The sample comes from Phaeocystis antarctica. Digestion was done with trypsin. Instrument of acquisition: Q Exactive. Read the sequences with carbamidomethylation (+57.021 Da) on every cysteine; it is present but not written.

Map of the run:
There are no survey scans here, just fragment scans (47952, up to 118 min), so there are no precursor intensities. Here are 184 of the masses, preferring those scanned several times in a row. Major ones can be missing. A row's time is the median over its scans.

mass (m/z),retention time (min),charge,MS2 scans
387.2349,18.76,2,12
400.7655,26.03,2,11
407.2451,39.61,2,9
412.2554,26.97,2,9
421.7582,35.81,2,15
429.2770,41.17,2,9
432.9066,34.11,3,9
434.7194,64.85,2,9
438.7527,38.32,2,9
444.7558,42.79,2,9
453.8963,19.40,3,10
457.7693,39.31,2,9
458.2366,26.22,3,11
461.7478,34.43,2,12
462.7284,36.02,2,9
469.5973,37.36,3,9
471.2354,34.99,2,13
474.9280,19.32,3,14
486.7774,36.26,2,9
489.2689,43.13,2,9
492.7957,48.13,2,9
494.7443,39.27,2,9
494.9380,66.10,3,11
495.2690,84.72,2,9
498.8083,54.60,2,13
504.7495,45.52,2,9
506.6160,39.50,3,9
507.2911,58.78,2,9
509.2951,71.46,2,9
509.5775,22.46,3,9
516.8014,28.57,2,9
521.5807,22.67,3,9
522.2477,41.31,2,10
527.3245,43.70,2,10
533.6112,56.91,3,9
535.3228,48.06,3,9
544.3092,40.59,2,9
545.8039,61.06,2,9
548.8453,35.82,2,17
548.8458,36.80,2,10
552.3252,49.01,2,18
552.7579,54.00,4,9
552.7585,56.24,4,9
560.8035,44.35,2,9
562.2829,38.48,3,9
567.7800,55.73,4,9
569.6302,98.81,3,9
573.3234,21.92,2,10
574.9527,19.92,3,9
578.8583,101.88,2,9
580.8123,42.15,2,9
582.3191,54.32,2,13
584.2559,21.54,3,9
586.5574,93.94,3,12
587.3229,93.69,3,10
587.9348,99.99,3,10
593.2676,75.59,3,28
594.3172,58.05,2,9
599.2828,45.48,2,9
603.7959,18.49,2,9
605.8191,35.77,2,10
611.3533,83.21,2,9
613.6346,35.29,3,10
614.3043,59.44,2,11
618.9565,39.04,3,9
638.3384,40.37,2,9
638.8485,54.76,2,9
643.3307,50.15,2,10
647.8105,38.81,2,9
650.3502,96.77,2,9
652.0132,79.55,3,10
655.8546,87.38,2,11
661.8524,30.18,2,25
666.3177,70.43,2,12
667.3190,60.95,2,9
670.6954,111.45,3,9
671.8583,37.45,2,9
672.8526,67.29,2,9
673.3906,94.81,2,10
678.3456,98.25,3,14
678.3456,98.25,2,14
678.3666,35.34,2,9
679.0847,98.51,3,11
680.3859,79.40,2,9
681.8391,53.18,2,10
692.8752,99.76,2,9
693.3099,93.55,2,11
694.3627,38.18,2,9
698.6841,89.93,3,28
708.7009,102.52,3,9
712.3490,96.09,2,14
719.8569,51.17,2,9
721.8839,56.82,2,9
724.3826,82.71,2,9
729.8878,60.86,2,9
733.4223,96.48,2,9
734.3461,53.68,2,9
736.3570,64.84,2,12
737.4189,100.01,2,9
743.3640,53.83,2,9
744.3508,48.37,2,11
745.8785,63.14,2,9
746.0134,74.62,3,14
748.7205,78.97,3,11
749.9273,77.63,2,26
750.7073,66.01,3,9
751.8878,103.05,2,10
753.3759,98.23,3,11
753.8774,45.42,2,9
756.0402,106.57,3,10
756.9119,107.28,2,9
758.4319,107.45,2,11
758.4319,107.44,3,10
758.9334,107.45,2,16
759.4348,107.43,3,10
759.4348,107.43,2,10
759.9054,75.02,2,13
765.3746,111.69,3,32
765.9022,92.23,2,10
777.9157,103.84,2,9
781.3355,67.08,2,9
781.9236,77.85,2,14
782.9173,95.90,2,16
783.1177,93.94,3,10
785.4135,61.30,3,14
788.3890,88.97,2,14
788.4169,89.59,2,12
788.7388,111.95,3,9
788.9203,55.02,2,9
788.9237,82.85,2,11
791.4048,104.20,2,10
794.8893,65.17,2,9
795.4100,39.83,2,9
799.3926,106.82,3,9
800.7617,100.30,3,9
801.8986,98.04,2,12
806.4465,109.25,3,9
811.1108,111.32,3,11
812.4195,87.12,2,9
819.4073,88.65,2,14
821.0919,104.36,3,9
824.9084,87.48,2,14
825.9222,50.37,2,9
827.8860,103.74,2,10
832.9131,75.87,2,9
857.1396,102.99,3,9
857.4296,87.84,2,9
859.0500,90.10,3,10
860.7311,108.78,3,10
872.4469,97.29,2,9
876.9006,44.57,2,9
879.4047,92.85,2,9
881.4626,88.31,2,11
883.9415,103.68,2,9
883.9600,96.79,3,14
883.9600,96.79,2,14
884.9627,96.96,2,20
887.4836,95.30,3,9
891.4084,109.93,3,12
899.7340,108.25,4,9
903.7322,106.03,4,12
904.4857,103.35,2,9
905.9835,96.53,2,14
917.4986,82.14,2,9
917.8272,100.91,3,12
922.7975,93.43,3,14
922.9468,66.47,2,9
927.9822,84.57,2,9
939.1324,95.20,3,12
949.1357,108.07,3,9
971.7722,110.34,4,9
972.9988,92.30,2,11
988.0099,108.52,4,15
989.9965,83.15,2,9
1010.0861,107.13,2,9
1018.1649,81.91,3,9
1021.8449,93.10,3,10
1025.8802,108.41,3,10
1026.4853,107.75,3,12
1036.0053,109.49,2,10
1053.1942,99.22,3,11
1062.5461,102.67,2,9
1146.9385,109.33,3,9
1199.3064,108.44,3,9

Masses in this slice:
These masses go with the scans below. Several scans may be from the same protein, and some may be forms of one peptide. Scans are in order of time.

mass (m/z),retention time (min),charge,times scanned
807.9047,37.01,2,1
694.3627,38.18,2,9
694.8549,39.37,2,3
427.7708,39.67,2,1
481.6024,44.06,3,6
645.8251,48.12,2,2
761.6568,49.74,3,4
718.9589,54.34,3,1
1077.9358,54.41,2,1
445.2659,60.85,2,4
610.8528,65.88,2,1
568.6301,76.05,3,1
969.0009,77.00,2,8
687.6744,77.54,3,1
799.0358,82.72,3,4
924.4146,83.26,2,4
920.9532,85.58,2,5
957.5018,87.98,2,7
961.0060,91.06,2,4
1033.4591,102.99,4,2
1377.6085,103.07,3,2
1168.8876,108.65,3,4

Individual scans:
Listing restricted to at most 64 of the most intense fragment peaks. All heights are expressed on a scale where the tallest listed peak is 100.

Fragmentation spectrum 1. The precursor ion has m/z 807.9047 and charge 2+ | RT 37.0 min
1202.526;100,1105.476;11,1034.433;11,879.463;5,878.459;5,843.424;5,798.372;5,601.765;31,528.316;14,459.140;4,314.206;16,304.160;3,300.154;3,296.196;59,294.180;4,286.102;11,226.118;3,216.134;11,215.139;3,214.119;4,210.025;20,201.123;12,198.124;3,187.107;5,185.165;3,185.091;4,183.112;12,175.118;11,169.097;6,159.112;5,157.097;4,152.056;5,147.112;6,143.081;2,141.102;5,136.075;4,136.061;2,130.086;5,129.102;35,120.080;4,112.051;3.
Ranking:
* VTLVPAGQEASEEER (prob. 99%)
Peaks accounted for: 141.102 (internal-PA-CO); 169.097 (internal-PA); 175.118 (y1); 183.112 (b2-H2O); 201.123 (b2); 215.139 (internal-TL); 226.118 (internal-PAG); 296.196 (b3-H2O); 304.160 (y2); 314.206 (b3); 601.765 (y11++); 878.459 (b9-NH3); 879.463 (b9-NH3 isotope); 1034.433 (y9); 1105.476 (y10); 1202.526 (y11)

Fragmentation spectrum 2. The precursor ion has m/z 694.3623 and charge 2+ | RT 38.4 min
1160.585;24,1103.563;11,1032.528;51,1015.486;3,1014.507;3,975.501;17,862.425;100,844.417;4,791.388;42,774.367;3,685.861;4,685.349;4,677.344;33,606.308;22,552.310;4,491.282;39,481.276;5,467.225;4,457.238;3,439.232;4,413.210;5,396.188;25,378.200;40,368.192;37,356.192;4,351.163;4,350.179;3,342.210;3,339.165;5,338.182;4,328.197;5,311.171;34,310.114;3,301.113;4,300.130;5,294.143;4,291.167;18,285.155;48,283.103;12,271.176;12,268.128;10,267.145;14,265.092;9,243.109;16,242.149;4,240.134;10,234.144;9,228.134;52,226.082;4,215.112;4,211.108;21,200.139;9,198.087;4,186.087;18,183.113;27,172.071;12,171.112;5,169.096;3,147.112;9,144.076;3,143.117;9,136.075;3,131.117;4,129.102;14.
Ranking:
* LNGAGLANADLSGSK (prob. 99%)
Peaks accounted for: 129.102 (y1-H2O); 143.117 (internal-GL-CO); 144.076 (internal-NG-CO); 147.112 (y1); 171.112 (internal-GL); 172.071 (internal-NG); 186.087 (internal-AN); 200.139 (a2); 211.108 (b2-NH3); 228.134 (b2); 234.144 (y2); 242.149 (internal-AGL); 243.109 (internal-NGA); 267.145 (b3-H2O); 268.128 (b3-NH3); 285.155 (b3); 291.167 (y3); 300.130 (internal-NGAG); 301.113 (internal-NAD); 328.197 (a4); 338.182 (b4-H2O); 339.165 (b4-NH3); 356.192 (b4); 378.200 (y4); 396.188 (b5-NH3); 413.210 (b5); 491.282 (y5); 606.308 (y6); 677.344 (y7); 685.349 (p-H2O++); 774.367 (y8-NH3); 791.388 (y8); 844.417 (y9-H2O); 862.425 (y9); 975.501 (y10); 1014.507 (y11-H2O); 1032.528 (y11); 1103.563 (y12); 1160.585 (y13)

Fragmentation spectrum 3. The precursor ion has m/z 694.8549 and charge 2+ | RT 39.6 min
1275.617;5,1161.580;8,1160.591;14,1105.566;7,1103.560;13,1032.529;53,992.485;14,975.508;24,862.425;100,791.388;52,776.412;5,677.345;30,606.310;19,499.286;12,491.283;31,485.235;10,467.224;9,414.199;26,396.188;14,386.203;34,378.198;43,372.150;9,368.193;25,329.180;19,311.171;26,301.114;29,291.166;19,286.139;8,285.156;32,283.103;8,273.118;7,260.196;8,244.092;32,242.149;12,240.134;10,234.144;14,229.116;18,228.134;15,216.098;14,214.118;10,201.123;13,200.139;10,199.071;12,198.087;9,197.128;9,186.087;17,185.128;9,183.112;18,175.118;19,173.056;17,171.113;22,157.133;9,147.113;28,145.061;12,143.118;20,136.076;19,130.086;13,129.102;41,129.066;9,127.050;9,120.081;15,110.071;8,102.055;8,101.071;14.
Against scan 2, this peptide measures about 0.99 Da heavier. Recurring here: that scan's y6, y7, y8, y9, y10, y11, y12 and y13. Shifted by that mass: scan 2's b2 to 229.116, b3 to 286.139, b5 to 414.199.
Ranking:
* LN(+0.98)GAGLANADLSGSK (prob. 98%)
Peaks accounted for: 101.071 (internal-GA-CO); 127.050 (internal-SG-H2O); 129.066 (internal-GA); 129.102 (y1-H2O); 130.086 (y1-NH3); 143.118 (internal-GL-CO); 145.061 (internal-SG); 147.113 (y1); 157.133 (internal-LA-CO); 171.113 (internal-GL); 173.056 (internal-N(+0.98)G); 185.128 (internal-LA); 186.087 (internal-AN); 201.123 (a2); 229.116 (b2); 234.144 (y2); 242.149 (internal-AGL); 244.092 (internal-N(+0.98)GA); 286.139 (b3); 291.166 (y3); 301.114 (internal-NAD); 372.150 (internal-ANAD); 378.198 (y4); 386.203 (a5); 396.188 (b5-H2O); 414.199 (b5); 491.283 (y5); 606.310 (y6); 677.345 (y7); 791.388 (y8); 862.425 (y9); 975.508 (y10); 1032.529 (y11); 1103.560 (y12); 1160.591 (y13); 1275.617 (y14)

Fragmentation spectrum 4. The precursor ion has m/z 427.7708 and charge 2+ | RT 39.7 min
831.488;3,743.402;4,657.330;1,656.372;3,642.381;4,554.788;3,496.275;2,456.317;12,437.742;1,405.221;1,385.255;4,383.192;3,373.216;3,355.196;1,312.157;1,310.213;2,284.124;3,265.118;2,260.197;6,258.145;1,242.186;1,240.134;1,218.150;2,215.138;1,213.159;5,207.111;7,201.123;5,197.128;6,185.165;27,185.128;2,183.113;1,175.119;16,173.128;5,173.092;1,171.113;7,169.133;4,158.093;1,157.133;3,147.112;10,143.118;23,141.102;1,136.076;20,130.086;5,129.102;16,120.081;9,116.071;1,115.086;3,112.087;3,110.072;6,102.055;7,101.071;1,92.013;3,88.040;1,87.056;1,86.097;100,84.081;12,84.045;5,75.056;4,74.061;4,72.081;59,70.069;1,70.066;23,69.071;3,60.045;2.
Ranking:
* VLADPVLK (prob. 70%)
* none of these (prob. 30%)
Peaks accounted for: 70.066 (imm. P); 72.081 (imm. V); 84.081 (imm. K-NH3); 86.097 (imm. L/I); 88.040 (imm. D); 129.102 (y1-H2O); 130.086 (y1-NH3); 147.112 (y1); 157.133 (internal-LA-CO); 169.133 (internal-PV-CO); 185.128 (internal-LA); 185.165 (a2); 197.128 (internal-PV); 213.159 (b2); 242.186 (y2-H2O); 260.197 (y2); 284.124 (internal-ADP); 310.213 (internal-PVL); 312.157 (internal-DPV); 383.192 (internal-ADPV); 456.317 (y4); 496.275 (b5); 642.381 (y6)
Probably mixed in: ISGVDLPR (2+), giving 175.119 (y1); 201.123 (b2); 258.145 (b3); 385.255 (y3); 656.372 (y6); 743.402 (y7)

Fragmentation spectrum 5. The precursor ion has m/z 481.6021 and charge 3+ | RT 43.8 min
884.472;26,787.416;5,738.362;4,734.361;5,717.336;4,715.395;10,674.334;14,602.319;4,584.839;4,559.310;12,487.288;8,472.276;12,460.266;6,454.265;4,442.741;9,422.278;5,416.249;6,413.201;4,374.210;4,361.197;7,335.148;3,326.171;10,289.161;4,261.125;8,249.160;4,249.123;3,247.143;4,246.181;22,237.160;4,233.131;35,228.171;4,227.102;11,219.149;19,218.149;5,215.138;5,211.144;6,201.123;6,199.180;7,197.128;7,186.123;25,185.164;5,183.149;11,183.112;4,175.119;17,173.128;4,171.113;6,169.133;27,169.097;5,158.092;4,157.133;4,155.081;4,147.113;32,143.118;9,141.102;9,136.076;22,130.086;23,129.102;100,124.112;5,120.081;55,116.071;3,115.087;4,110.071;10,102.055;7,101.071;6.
Ranking:
* M(+15.99)LLGKPLDSPEVK (prob. 99%)
Peaks accounted for: 102.055 (imm. E); 129.102 (y1-H2O); 130.086 (y1-NH3); 147.113 (y1); 197.128 (b2-CH4SO); 228.171 (y2-H2O); 233.131 (a2); 246.181 (y2); 261.125 (b2); 326.171 (internal-PLD); 374.210 (b3); 413.201 (internal-PLDS); 454.265 (y4-H2O); 460.266 (p-CH4SO+++); 472.276 (y4); 559.310 (y5); 674.334 (y6); 787.416 (y7); 884.472 (y8)

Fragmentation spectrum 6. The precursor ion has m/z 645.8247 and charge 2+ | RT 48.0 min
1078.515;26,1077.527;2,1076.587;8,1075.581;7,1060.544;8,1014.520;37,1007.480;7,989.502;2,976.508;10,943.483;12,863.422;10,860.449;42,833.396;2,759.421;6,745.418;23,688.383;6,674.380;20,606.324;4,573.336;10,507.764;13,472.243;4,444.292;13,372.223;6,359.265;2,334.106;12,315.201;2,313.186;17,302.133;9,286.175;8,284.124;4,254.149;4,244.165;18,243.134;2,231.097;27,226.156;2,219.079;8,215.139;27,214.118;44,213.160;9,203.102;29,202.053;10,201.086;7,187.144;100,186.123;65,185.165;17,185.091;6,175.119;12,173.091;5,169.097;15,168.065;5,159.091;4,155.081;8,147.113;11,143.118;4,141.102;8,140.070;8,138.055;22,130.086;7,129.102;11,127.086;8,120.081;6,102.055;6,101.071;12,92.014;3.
Ranking:
* TEAETAAEELVK (prob. 90%)
Peaks accounted for: 102.055 (imm. E); 129.102 (y1-H2O); 130.086 (y1-NH3); 147.113 (y1); 203.102 (a2); 231.097 (b2); 284.124 (b3-H2O); 302.133 (b3); 359.265 (y3); 688.383 (y6); 759.421 (y7); 989.502 (y9); 1060.544 (y10)

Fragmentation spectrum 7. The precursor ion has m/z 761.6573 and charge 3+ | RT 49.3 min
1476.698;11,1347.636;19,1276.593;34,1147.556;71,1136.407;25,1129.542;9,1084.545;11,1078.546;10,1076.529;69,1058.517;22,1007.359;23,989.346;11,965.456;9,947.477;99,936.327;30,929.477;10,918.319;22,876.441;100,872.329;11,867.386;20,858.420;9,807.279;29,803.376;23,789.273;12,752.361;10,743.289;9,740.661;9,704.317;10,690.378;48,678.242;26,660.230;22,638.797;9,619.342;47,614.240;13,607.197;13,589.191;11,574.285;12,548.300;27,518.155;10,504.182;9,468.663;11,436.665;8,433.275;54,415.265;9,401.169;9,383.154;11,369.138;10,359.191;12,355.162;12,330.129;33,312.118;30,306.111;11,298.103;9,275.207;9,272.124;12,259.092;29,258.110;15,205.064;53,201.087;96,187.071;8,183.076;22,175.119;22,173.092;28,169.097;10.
Ranking:
* M(+15.99)GTDDAAEEAEAEADAAADGTKK (prob. 99%)
Peaks accounted for: 173.092 (internal-AE-CO); 183.076 (internal-AE-H2O); 187.071 (internal-DA); 201.087 (internal-AE); 205.064 (b2); 258.110 (internal-DAA); 259.092 (internal-EE); 272.124 (internal-AAE); 275.207 (y2); 306.111 (b3); 312.118 (internal-AEE-H2O); 330.129 (internal-AEE); 401.169 (internal-AAEE); 415.265 (y4-H2O); 433.275 (y4); 518.155 (b5-H2O); 548.300 (y5); 574.285 (y12++); 589.191 (b6-H2O); 607.197 (b6); 614.240 (b7-CH4SO); 619.342 (y6); 638.797 (y13++); 660.230 (b7-H2O); 678.242 (b7); 690.378 (y7); 789.273 (b8-H2O); 803.376 (y16++); 807.279 (b8); 858.420 (y9-H2O); 872.329 (b9-CH4SO); 876.441 (y9); 918.319 (b9-H2O); 929.477 (y10-H2O); 936.327 (b9); 947.477 (y10); 989.346 (b10-H2O); 1007.359 (b10); 1058.517 (y11-H2O); 1076.529 (y11); 1129.542 (y12-H2O); 1136.407 (b11); 1147.556 (y12); 1276.593 (y13); 1347.636 (y14); 1476.698 (y15)

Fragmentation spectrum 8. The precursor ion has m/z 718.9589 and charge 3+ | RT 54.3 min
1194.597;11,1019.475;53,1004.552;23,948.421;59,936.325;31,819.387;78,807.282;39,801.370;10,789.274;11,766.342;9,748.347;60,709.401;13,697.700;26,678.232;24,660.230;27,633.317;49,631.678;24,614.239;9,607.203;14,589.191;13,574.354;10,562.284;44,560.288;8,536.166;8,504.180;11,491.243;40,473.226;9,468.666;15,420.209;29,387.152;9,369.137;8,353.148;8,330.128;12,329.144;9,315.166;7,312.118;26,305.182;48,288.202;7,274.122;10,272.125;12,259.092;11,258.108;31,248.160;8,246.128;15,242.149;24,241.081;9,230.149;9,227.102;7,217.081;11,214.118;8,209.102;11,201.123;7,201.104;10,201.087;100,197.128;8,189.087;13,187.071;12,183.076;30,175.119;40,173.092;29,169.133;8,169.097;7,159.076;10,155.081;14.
Compared with scan 7, the neutral mass is about 128.10 Da lighter. The peaks in common include that scan's b6, b7, b8 and b9. Moved by the same mass: scan 7's y4 to 305.182 (y3 here), y5 to 420.209 (y4 here), y6 to 491.243 (y5 here), y7 to 562.284 (y6 here), y9 to 748.347 (y8 here).
Ranking:
* M(+15.99)GTDDAAEEAEAEADAAADGTK (prob. 99%)
Peaks accounted for: 159.076 (internal-GT); 173.092 (internal-AE-CO); 183.076 (internal-AE-H2O); 187.071 (internal-DA); 189.087 (internal-TD-CO); 201.087 (internal-AE); 214.118 (internal-AAA); 217.081 (internal-TD); 230.149 (y2-H2O); 241.081 (internal-EE-H2O); 246.128 (y5++); 248.160 (y2); 258.108 (internal-DAA); 259.092 (internal-EE); 272.125 (internal-AAE); 305.182 (y3); 312.118 (internal-AEE-H2O); 329.144 (internal-ADAA); 330.128 (internal-AEE); 387.152 (internal-DAAE); 420.209 (y4); 491.243 (y5); 536.166 (b5); 562.284 (y6); 589.191 (b6-H2O); 607.203 (b6); 614.239 (b7-CH4SO); 633.317 (y7); 660.230 (b7-H2O); 678.232 (b7); 748.347 (y8); 789.274 (b8-H2O); 801.370 (y9-H2O); 807.282 (b8); 819.387 (y9); 936.325 (b9); 948.421 (y10); 1019.475 (y11)

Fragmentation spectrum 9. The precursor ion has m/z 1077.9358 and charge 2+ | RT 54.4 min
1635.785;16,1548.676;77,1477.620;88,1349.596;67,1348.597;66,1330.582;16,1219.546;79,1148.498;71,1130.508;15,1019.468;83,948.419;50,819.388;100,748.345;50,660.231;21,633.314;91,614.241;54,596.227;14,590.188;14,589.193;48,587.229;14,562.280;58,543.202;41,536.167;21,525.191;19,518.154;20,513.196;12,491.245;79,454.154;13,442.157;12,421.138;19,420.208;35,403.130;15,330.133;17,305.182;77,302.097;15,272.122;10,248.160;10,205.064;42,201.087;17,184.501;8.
The same neutral mass as scan 8, in a different charge state and at about the same time. The peaks in common include that scan's y4, y5, y6, y7, y8, y9, y10 and y11.
Ranking:
* M(+15.99)GTDDAAEEAEAEADAAADGTK (prob. 99%)
Peaks accounted for: 201.087 (internal-AE); 205.064 (b2); 248.160 (y2); 272.122 (internal-AAE); 302.097 (internal-DDA); 305.182 (y3); 403.130 (b4-H2O); 420.208 (y4); 421.138 (b4); 491.245 (y5); 518.154 (b5-H2O); 536.167 (b5); 543.202 (b6-CH4SO); 562.280 (y6); 589.193 (b6-H2O); 614.241 (b7-CH4SO); 633.314 (y7); 660.231 (b7-H2O); 748.345 (y8); 819.388 (y9); 948.419 (y10); 1019.468 (y11); 1130.508 (y12-H2O); 1148.498 (y12); 1219.546 (y13); 1330.582 (y14-H2O); 1348.597 (y14); 1349.596 (y14 isotope); 1477.620 (y15); 1548.676 (y16)

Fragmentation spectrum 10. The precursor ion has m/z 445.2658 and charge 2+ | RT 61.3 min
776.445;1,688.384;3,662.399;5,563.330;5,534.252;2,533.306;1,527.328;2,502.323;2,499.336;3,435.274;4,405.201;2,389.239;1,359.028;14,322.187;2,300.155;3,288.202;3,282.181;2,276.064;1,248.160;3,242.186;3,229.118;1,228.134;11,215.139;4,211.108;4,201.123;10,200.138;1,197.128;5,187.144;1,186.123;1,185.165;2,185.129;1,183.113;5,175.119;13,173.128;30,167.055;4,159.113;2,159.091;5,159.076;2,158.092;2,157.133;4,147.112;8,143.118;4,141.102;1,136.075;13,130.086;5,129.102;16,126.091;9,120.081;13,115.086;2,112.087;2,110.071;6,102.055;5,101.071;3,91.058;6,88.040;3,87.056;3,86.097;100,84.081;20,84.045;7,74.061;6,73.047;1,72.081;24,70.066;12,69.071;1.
Ranking:
* LNVQIFR (prob. 99%)
Peaks accounted for: 72.081 (imm. V); 84.045 (imm. Q-NH3); 86.097 (imm. L/I); 87.056 (imm. N); 101.071 (imm. Q); 112.087 (imm. R-NH3); 120.081 (imm. F); 158.092 (y1-NH3); 175.119 (y1); 200.138 (a2); 211.108 (b2-NH3); 228.134 (b2); 322.187 (y2); 435.274 (y3); 563.330 (y4); 662.399 (y5); 776.445 (y6)

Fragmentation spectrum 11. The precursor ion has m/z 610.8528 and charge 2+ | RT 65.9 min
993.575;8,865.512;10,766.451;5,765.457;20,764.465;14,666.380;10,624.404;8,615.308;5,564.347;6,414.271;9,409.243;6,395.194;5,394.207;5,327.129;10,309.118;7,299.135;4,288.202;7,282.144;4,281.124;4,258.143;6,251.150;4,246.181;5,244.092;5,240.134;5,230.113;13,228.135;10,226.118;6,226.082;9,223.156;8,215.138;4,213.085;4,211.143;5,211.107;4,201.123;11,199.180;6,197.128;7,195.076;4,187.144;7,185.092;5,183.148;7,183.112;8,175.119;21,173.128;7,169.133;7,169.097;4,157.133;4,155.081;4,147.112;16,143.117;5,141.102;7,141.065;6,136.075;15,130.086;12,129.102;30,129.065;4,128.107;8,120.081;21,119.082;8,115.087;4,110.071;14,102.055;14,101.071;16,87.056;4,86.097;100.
Ranking:
* LNQTSLYILR (prob. 99%)
Peaks accounted for: 86.097 (imm. L/I); 87.056 (imm. N); 101.071 (imm. Q); 136.075 (imm. Y); 175.119 (y1); 211.107 (b2-NH3); 228.135 (b2); 288.202 (y2); 564.347 (y4); 764.465 (y6); 865.512 (y7); 993.575 (y8)

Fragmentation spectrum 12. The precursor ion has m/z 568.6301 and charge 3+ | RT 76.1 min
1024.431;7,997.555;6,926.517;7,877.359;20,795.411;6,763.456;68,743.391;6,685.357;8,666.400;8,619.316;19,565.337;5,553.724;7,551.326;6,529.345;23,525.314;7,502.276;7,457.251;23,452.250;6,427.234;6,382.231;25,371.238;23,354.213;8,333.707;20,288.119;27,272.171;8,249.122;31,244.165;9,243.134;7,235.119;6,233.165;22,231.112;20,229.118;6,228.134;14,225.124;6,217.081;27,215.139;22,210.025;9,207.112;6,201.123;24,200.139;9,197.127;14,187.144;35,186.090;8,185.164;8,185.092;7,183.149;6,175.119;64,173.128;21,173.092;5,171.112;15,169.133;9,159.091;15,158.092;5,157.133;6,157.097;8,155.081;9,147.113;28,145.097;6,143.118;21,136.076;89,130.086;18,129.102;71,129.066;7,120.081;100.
Ranking:
* EFTITDAYPHAIGIR (prob. 90%)
Peaks accounted for: 120.081 (imm. F); 136.076 (imm. Y); 158.092 (y1-NH3); 175.119 (y1); 249.122 (a2); 288.119 (internal-TDA); 333.707 (y6++); 382.231 (y7++); 529.345 (y5); 666.400 (y6); 763.456 (y7); 926.517 (y8); 997.555 (y9)

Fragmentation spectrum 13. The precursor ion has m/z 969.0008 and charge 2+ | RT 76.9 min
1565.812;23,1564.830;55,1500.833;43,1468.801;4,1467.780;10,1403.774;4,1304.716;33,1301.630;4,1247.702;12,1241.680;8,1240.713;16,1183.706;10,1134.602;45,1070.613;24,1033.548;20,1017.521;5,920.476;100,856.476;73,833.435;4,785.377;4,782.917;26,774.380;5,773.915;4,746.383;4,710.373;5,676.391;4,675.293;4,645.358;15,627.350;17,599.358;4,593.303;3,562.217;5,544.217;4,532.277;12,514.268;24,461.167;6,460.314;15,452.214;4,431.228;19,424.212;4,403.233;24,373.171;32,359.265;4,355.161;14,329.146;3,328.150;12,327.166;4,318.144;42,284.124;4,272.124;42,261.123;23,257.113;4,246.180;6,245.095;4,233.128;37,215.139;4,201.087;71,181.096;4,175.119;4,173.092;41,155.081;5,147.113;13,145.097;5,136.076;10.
Ranking:
* AEATPYGLTLPM(+15.99)SETLVK (prob. 99%)
Peaks accounted for: 136.076 (imm. Y); 147.113 (y1); 173.092 (a2); 201.087 (b2); 215.139 (internal-LT); 233.128 (internal-PY-CO); 245.095 (internal-PM(+15.99)); 246.180 (y2); 261.123 (internal-PY); 272.124 (b3); 318.144 (internal-PYG); 355.161 (b4-H2O); 359.265 (y3); 373.171 (b4); 431.228 (internal-PYGL); 452.214 (b5-H2O); 460.314 (y4); 461.167 (internal-PM(+15.99)SE); 532.277 (internal-PYGLT); 562.217 (internal-PM(+15.99)SET); 645.358 (internal-PYGLTL); 676.391 (y6); 773.915 (y14-H2O++); 782.917 (y14++); 785.377 (b8-H2O); 833.435 (y15++); 856.476 (y8-CH4SO); 920.476 (y8); 1017.521 (b10); 1033.548 (y9); 1070.613 (y10-CH4SO); 1134.602 (y10); 1240.713 (y12-CH4SO); 1247.702 (y11); 1304.716 (y12); 1403.774 (y13-CH4SO); 1467.780 (y13); 1500.833 (y14-CH4SO); 1564.830 (y14)

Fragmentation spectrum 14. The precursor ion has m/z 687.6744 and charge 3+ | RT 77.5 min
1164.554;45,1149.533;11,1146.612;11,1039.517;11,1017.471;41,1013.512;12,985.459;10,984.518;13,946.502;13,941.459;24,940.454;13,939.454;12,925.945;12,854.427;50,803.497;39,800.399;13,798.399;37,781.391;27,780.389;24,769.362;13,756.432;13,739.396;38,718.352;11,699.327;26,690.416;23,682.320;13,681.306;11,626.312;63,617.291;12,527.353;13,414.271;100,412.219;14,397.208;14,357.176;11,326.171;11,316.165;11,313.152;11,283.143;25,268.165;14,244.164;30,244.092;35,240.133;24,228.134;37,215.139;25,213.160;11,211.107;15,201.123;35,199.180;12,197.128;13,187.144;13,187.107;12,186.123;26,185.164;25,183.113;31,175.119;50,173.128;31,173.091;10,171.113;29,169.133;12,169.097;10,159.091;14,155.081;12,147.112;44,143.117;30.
Ranking:
* EKEPTNVVFYDLGATSYK (prob. 99%)
Peaks accounted for: 147.112 (y1); 240.133 (b2-H2O); 313.152 (internal-PTN); 357.176 (internal-DLGA); 397.208 (y3); 412.219 (internal-PTNV); 626.312 (y6); 699.327 (b6); 718.352 (b12++); 739.396 (y7); 780.389 (b7-H2O); 798.399 (b7); 854.427 (y8); 1017.471 (y9); 1164.554 (y10)

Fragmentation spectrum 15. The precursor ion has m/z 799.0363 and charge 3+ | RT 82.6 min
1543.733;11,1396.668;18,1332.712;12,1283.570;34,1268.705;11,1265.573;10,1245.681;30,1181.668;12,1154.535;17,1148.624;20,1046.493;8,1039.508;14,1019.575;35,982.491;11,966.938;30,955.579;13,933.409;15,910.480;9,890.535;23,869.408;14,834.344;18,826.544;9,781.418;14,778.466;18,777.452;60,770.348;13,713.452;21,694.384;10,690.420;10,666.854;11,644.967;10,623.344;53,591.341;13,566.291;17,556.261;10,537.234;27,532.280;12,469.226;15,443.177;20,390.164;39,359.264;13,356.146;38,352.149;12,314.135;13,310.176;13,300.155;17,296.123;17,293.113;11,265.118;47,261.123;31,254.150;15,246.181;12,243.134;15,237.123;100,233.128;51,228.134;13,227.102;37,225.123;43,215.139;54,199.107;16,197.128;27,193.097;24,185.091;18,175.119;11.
Ranking:
* ELGYPYEFIEDEESKGAQYK (prob. 99%)
Peaks accounted for: 215.139 (a2); 225.123 (b2-H2O); 243.134 (b2); 300.155 (b3); 310.176 (y2); 390.164 (internal-PYE); 537.234 (internal-PYEF); 566.291 (y5); 694.384 (y6); 781.418 (y7); 910.480 (y8); 966.938 (y16++); 1039.508 (y9); 1154.535 (y10); 1265.573 (y11-H2O); 1283.570 (y11); 1396.668 (y12); 1543.733 (y13)
Probably mixed in: TYSPEEISAM(+15.99)ILVK (2+), giving 246.181 (y2); 265.118 (b2); 352.149 (b3); 359.264 (y3); 690.420 (y6); 777.452 (y7); 890.535 (y8); 1019.575 (y9); 1148.624 (y10); 1245.681 (y11); 1332.712 (y12)

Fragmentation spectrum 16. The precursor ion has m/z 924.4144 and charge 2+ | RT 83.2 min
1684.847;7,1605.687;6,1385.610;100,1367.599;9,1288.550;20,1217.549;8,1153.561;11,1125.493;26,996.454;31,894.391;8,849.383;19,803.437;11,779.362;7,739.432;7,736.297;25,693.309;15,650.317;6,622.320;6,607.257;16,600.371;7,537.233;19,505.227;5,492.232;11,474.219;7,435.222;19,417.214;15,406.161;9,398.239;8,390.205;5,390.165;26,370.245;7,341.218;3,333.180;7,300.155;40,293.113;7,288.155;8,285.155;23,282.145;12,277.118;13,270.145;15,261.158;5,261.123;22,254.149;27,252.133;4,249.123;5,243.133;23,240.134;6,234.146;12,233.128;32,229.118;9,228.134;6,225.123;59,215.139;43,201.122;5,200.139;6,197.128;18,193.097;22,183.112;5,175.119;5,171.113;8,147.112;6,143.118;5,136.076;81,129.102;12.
Against scan 15, this peptide measures about 547.27 Da lighter. Shared peaks include scan 15's b2 and b3. Shifted by that mass: that scan's y6 to 147.112 (y1 here), y7 to 234.146 (y2 here), y9 to 492.232 (y4 here), y10 to 607.257 (y5 here), y11 to 736.297 (y6 here).
Ranking:
* ELGYPYEFIEDEESK (prob. 99%)
Peaks accounted for: 129.102 (y1-H2O); 136.076 (imm. Y); 143.118 (internal-LG-CO); 147.112 (y1); 171.113 (internal-LG); 215.139 (a2); 225.123 (b2-H2O); 233.128 (internal-YP-CO); 234.146 (y2); 243.133 (b2); 249.123 (internal-EF-CO); 261.123 (internal-YP); 261.158 (internal-FI); 277.118 (internal-EF); 282.145 (b3-H2O); 293.113 (internal-YE); 300.155 (b3); 390.165 (internal-PYE); 390.205 (internal-EFI); 474.219 (y4-H2O); 492.232 (y4); 505.227 (internal-FIED); 537.233 (internal-PYEF); 607.257 (y5); 650.317 (internal-PYEFI); 693.309 (y11++); 736.297 (y6); 779.362 (internal-PYEFIE); 849.383 (y7); 996.454 (y8); 1125.493 (y9); 1288.550 (y10); 1367.599 (y11-H2O); 1385.610 (y11); 1605.687 (y13)

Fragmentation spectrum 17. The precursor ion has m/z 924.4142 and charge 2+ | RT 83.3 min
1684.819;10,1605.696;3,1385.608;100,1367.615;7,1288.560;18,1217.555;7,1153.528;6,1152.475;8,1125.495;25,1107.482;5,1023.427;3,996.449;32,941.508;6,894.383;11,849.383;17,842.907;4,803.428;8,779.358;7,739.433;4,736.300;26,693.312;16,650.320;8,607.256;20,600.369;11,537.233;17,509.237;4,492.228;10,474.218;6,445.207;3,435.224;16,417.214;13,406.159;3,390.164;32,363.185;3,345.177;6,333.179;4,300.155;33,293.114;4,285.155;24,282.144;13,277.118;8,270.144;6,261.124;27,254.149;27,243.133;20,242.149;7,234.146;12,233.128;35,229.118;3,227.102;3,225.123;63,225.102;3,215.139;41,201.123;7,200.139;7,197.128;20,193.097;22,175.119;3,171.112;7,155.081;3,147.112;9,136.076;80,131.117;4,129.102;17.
Same precursor as scan 16 and at about the same time. Recurring here: scan 16's y6, y7, y8, y9, y10, y11, y11++ and y13.
Ranking:
* ELGYPYEFIEDEESK (prob. 99%)
Peaks accounted for: 129.102 (y1-H2O); 136.076 (imm. Y); 147.112 (y1); 171.112 (internal-LG); 215.139 (a2); 225.123 (b2-H2O); 233.128 (internal-YP-CO); 234.146 (y2); 243.133 (b2); 261.124 (internal-YP); 277.118 (internal-EF); 282.144 (b3-H2O); 293.114 (internal-YE); 300.155 (b3); 345.177 (y3-H2O); 363.185 (y3); 390.164 (internal-PYE); 445.207 (b4-H2O); 474.218 (y4-H2O); 492.228 (y4); 537.233 (internal-PYEF); 607.256 (y5); 650.320 (internal-PYEFI); 693.312 (y11++); 736.300 (y6); 779.358 (internal-PYEFIE); 849.383 (y7); 996.449 (y8); 1107.482 (y9-H2O); 1125.495 (y9); 1288.560 (y10); 1385.608 (y11); 1605.696 (y13)

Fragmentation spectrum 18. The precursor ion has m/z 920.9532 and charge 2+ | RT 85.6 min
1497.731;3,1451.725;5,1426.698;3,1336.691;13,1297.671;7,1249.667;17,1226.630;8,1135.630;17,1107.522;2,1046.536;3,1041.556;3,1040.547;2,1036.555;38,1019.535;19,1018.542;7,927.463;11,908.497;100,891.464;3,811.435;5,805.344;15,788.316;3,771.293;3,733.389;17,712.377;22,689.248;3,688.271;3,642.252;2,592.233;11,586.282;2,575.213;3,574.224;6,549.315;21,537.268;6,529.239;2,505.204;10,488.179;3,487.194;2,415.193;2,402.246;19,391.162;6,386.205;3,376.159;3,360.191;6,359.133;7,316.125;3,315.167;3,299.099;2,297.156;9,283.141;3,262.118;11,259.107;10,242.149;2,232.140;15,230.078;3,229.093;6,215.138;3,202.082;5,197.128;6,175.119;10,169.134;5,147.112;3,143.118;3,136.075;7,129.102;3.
Ranking:
* (+42.01)-SFNNSNVQPVYFGIGR (prob. 99%)
Peaks accounted for: 136.075 (imm. Y); 169.134 (internal-PV-CO); 175.119 (y1); 197.128 (internal-PV); 202.082 (internal-NS); 229.093 (internal-NN); 232.140 (y2); 259.107 (b2-H2O); 262.118 (internal-FN); 316.125 (internal-NNS); 360.191 (internal-PVY); 376.159 (internal-FNN); 391.162 (b3); 402.246 (y4); 415.193 (internal-NSNV); 487.194 (b4-H2O); 488.179 (b4-NH3); 505.204 (b4); 549.315 (y5); 574.224 (b5-H2O); 575.213 (b5-NH3); 592.233 (b5); 688.271 (b6-H2O); 689.248 (b6-NH3); 712.377 (y6); 788.316 (b7-NH3); 805.344 (b7); 811.435 (y7); 891.464 (y8-NH3); 908.497 (y8); 1019.535 (y9-NH3); 1036.555 (y9); 1135.630 (y10); 1249.667 (y11); 1336.691 (y12)

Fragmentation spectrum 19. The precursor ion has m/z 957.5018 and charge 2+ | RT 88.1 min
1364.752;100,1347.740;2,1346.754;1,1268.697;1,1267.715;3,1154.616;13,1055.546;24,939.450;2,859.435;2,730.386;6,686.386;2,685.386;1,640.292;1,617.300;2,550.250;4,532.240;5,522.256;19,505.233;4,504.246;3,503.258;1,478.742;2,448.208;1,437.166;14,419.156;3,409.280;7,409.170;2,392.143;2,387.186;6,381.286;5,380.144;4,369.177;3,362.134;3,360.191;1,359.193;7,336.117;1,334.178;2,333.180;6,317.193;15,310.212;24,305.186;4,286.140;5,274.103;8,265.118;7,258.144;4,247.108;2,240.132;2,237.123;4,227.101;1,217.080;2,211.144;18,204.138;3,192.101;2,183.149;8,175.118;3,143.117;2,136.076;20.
Ranking: unknown

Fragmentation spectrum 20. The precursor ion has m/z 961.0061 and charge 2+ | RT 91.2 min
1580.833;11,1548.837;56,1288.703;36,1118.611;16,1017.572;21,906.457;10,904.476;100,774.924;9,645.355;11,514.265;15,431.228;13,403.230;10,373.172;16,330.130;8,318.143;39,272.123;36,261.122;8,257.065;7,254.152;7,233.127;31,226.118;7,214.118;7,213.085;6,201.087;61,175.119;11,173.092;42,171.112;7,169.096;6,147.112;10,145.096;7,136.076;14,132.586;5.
Relative to scan 13, this peptide measures about 15.99 Da lighter. The peaks in common include that scan's b2, b3, b4 and y1. Shifted by that mass: scan 13's y8 to 904.476, y9 to 1017.572, y10 to 1118.611, y12 to 1288.703, y14 to 1548.837.
Ranking:
* AEATPYGLTLPMSETLVK (prob. 90%)
Peaks accounted for: 136.076 (imm. Y); 147.112 (y1); 171.112 (internal-GL); 173.092 (a2); 201.087 (b2); 233.127 (internal-PY-CO); 261.122 (internal-PY); 272.123 (b3); 318.143 (internal-PYG); 373.172 (b4); 431.228 (internal-PYGL); 645.355 (internal-PYGLTL); 774.924 (y14++); 904.476 (y8); 1017.572 (y9); 1118.611 (y10); 1288.703 (y12); 1548.837 (y14)

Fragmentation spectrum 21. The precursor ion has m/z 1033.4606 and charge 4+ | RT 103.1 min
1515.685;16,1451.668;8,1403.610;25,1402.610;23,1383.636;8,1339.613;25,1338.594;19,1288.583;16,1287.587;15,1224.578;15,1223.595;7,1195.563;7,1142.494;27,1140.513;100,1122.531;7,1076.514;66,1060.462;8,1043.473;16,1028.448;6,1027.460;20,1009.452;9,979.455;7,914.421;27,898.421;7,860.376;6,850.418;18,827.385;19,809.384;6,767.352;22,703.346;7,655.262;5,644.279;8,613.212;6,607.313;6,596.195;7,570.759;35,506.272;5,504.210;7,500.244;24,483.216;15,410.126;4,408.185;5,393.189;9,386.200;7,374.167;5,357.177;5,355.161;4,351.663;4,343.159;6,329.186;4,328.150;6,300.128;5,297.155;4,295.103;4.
Ranking:
* SLGQNPTEAELQDM(+15.99)INEVDADGNGTIDFPEFCTLM(+15.99)AR (prob. 90%)
Peaks accounted for: 300.128 (internal-GQN); 328.150 (internal-PTE); 343.159 (internal-NEV); 357.177 (internal-LQD); 374.167 (internal-FPE); 386.200 (b4); 393.189 (y3); 483.216 (b5-NH3); 500.244 (b5); 504.210 (internal-LQDM(+15.99)); 506.272 (y4); 570.759 (y9++); 607.313 (y5); 767.352 (y6); 809.384 (b8-H2O); 827.385 (b8); 850.418 (y7-CH4SO); 898.421 (b9); 914.421 (y7); 979.455 (y8-CH4SO); 1009.452 (b10-H2O); 1027.460 (b10); 1043.473 (y8); 1076.514 (y9-CH4SO); 1122.531 (b11-H2O); 1140.513 (y9); 1287.587 (y10); 1288.583 (y10 isotope); 1383.636 (b13); 1402.610 (y11); 1403.610 (y11 isotope); 1515.685 (y12)

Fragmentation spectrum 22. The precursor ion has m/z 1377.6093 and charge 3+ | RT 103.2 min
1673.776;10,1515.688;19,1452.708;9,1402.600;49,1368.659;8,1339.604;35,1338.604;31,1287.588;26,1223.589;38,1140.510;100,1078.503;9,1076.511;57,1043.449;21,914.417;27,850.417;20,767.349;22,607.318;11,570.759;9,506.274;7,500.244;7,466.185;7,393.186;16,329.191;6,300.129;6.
Same neutral mass as scan 21, at another charge and at about the same time. The peaks in common include scan 21's y6, y7, y8, y9, y9++, y10, y11 and y12.
Ranking:
* SLGQNPTEAELQDM(+15.99)INEVDADGNGTIDFPEFCTLM(+15.99)AR (prob. 90%)
Peaks accounted for: 300.129 (internal-GQN); 329.191 (y3-CH4SO); 393.186 (y3); 500.244 (b5); 506.274 (y4); 570.759 (y9++); 607.318 (y5); 767.349 (y6); 850.417 (y7-CH4SO); 914.417 (y7); 1043.449 (y8); 1076.511 (y9-CH4SO); 1140.510 (y9); 1287.588 (y10); 1338.604 (y11-CH4SO); 1339.604 (y11-CH4SO isotope); 1402.600 (y11); 1515.688 (y12); 1673.776 (y14)

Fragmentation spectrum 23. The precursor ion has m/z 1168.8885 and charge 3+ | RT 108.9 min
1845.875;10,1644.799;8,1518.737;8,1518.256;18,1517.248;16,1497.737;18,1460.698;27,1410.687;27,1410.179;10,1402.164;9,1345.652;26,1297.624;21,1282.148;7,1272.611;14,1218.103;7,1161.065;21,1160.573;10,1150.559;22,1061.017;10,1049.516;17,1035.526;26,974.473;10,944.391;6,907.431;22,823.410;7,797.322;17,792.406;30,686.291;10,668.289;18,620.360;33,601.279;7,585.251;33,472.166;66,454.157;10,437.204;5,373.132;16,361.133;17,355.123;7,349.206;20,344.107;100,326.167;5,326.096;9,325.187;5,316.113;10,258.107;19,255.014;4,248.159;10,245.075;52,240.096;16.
Ranking:
* (+42.01)-GDEQLTEEQIAEFKEAFSLFDKDGDGTITTK (prob. 99%)
Peaks accounted for: 240.096 (internal-EQ-H2O); 245.075 (internal-DE); 248.159 (y2); 258.107 (internal-EQ); 316.113 (a3); 326.096 (b3-H2O); 344.107 (b3); 349.206 (y3); 355.123 (internal-DEQ-H2O); 373.132 (internal-DEQ); 454.157 (b4-H2O); 472.166 (b4); 585.251 (b5); 620.360 (y6); 668.289 (b6-H2O); 686.291 (b6); 792.406 (y8); 797.322 (b7-H2O); 907.431 (y9); 944.391 (b8); 1035.526 (y10); 1150.559 (y11); 1160.573 (y21++); 1161.065 (y21++ isotope); 1272.611 (y23-NH3++); 1297.624 (y12); 1345.652 (y24++); 1410.179 (y25++); 1410.687 (y13); 1460.698 (y26++); 1497.737 (y14); 1517.248 (y27++); 1644.799 (y15)

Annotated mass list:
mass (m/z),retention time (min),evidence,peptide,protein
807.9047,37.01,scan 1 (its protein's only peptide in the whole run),VTLVPAGQEASEEER,J domain-containing protein (A0A7S0DXG5) (rests on one peptide)
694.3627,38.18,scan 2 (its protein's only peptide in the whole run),LNGAGLANADLSGSK,Pentapeptide repeat-containing protein (A0A7S0HU41) (rests on one peptide)
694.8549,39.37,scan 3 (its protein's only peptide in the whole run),LN(+0.98)GAGLANADLSGSK,Pentapeptide repeat-containing protein (A0A7S0HU41) (rests on one peptide)
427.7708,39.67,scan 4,VLADPVLK (uncertain),"Sugar phosphate transporter domain-containing protein (A0A7S0HCA8), if the peptide is right"
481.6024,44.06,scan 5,M(+15.99)LLGKPLDSPEVK,Uncharacterized protein (A0A7S0EL18)
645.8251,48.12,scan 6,TEAETAAEELVK,Uncharacterized protein (A0A7S0EL18)
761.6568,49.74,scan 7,M(+15.99)GTDDAAEEAEAEADAAADGTKK,Uncharacterized protein (A0A7S0EL18)
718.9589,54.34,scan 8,M(+15.99)GTDDAAEEAEAEADAAADGTK,Uncharacterized protein (A0A7S0EL18)
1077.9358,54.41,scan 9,M(+15.99)GTDDAAEEAEAEADAAADGTK,Uncharacterized protein (A0A7S0EL18)
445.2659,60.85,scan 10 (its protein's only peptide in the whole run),LNVQIFR,ycf60 (rests on one peptide)
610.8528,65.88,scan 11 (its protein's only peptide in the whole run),LNQTSLYILR,cox2 (rests on one peptide)
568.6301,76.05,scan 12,EFTITDAYPHAIGIR,Uncharacterized protein (A0A7S0EL18)
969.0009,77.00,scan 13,AEATPYGLTLPM(+15.99)SETLVK,Uncharacterized protein (A0A7S0EL18)
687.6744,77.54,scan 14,EKEPTNVVFYDLGATSYK,Uncharacterized protein (A0A7S0EL18)
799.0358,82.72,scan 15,ELGYPYEFIEDEESKGAQYK,Uncharacterized protein (A0A7S0EL18)
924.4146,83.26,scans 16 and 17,ELGYPYEFIEDEESK,Uncharacterized protein (A0A7S0EL18)
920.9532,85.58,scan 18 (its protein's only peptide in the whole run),(+42.01)-SFNNSNVQPVYFGIGR,rps9 (rests on one peptide)
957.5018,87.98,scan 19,unlabelled,-
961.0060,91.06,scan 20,AEATPYGLTLPMSETLVK,Uncharacterized protein (A0A7S0EL18)
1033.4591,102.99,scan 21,SLGQNPTEAELQDM(+15.99)INEVDADGNGTIDFPEFCTLM(+15.99)AR,Calmodulin (A0A7S0HL05)
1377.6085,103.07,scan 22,SLGQNPTEAELQDM(+15.99)INEVDADGNGTIDFPEFCTLM(+15.99)AR,Calmodulin (A0A7S0HL05)
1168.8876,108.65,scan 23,(+42.01)-GDEQLTEEQIAEFKEAFSLFDKDGDGTITTK,Calmodulin (A0A7S0HL05)

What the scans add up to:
- Scans 5, 6, 7, 8, 9, 12, 13, 14, 15, 16, 17 and 20: 9 peptides of Uncharacterized protein (PANT1444_LOCUS8815, A0A7S0EL18). These scans cover residues 85-97, 101-120, 206-223, 419-456, 586-597 and 639-656 of its 720 residues.
- Scans 21, 22 and 23: 2 peptides of Calmodulin (PANT1444_LOCUS8027, A0A7S0HL05). These scans cover residues 2-32 and 40-76 of its 150 residues.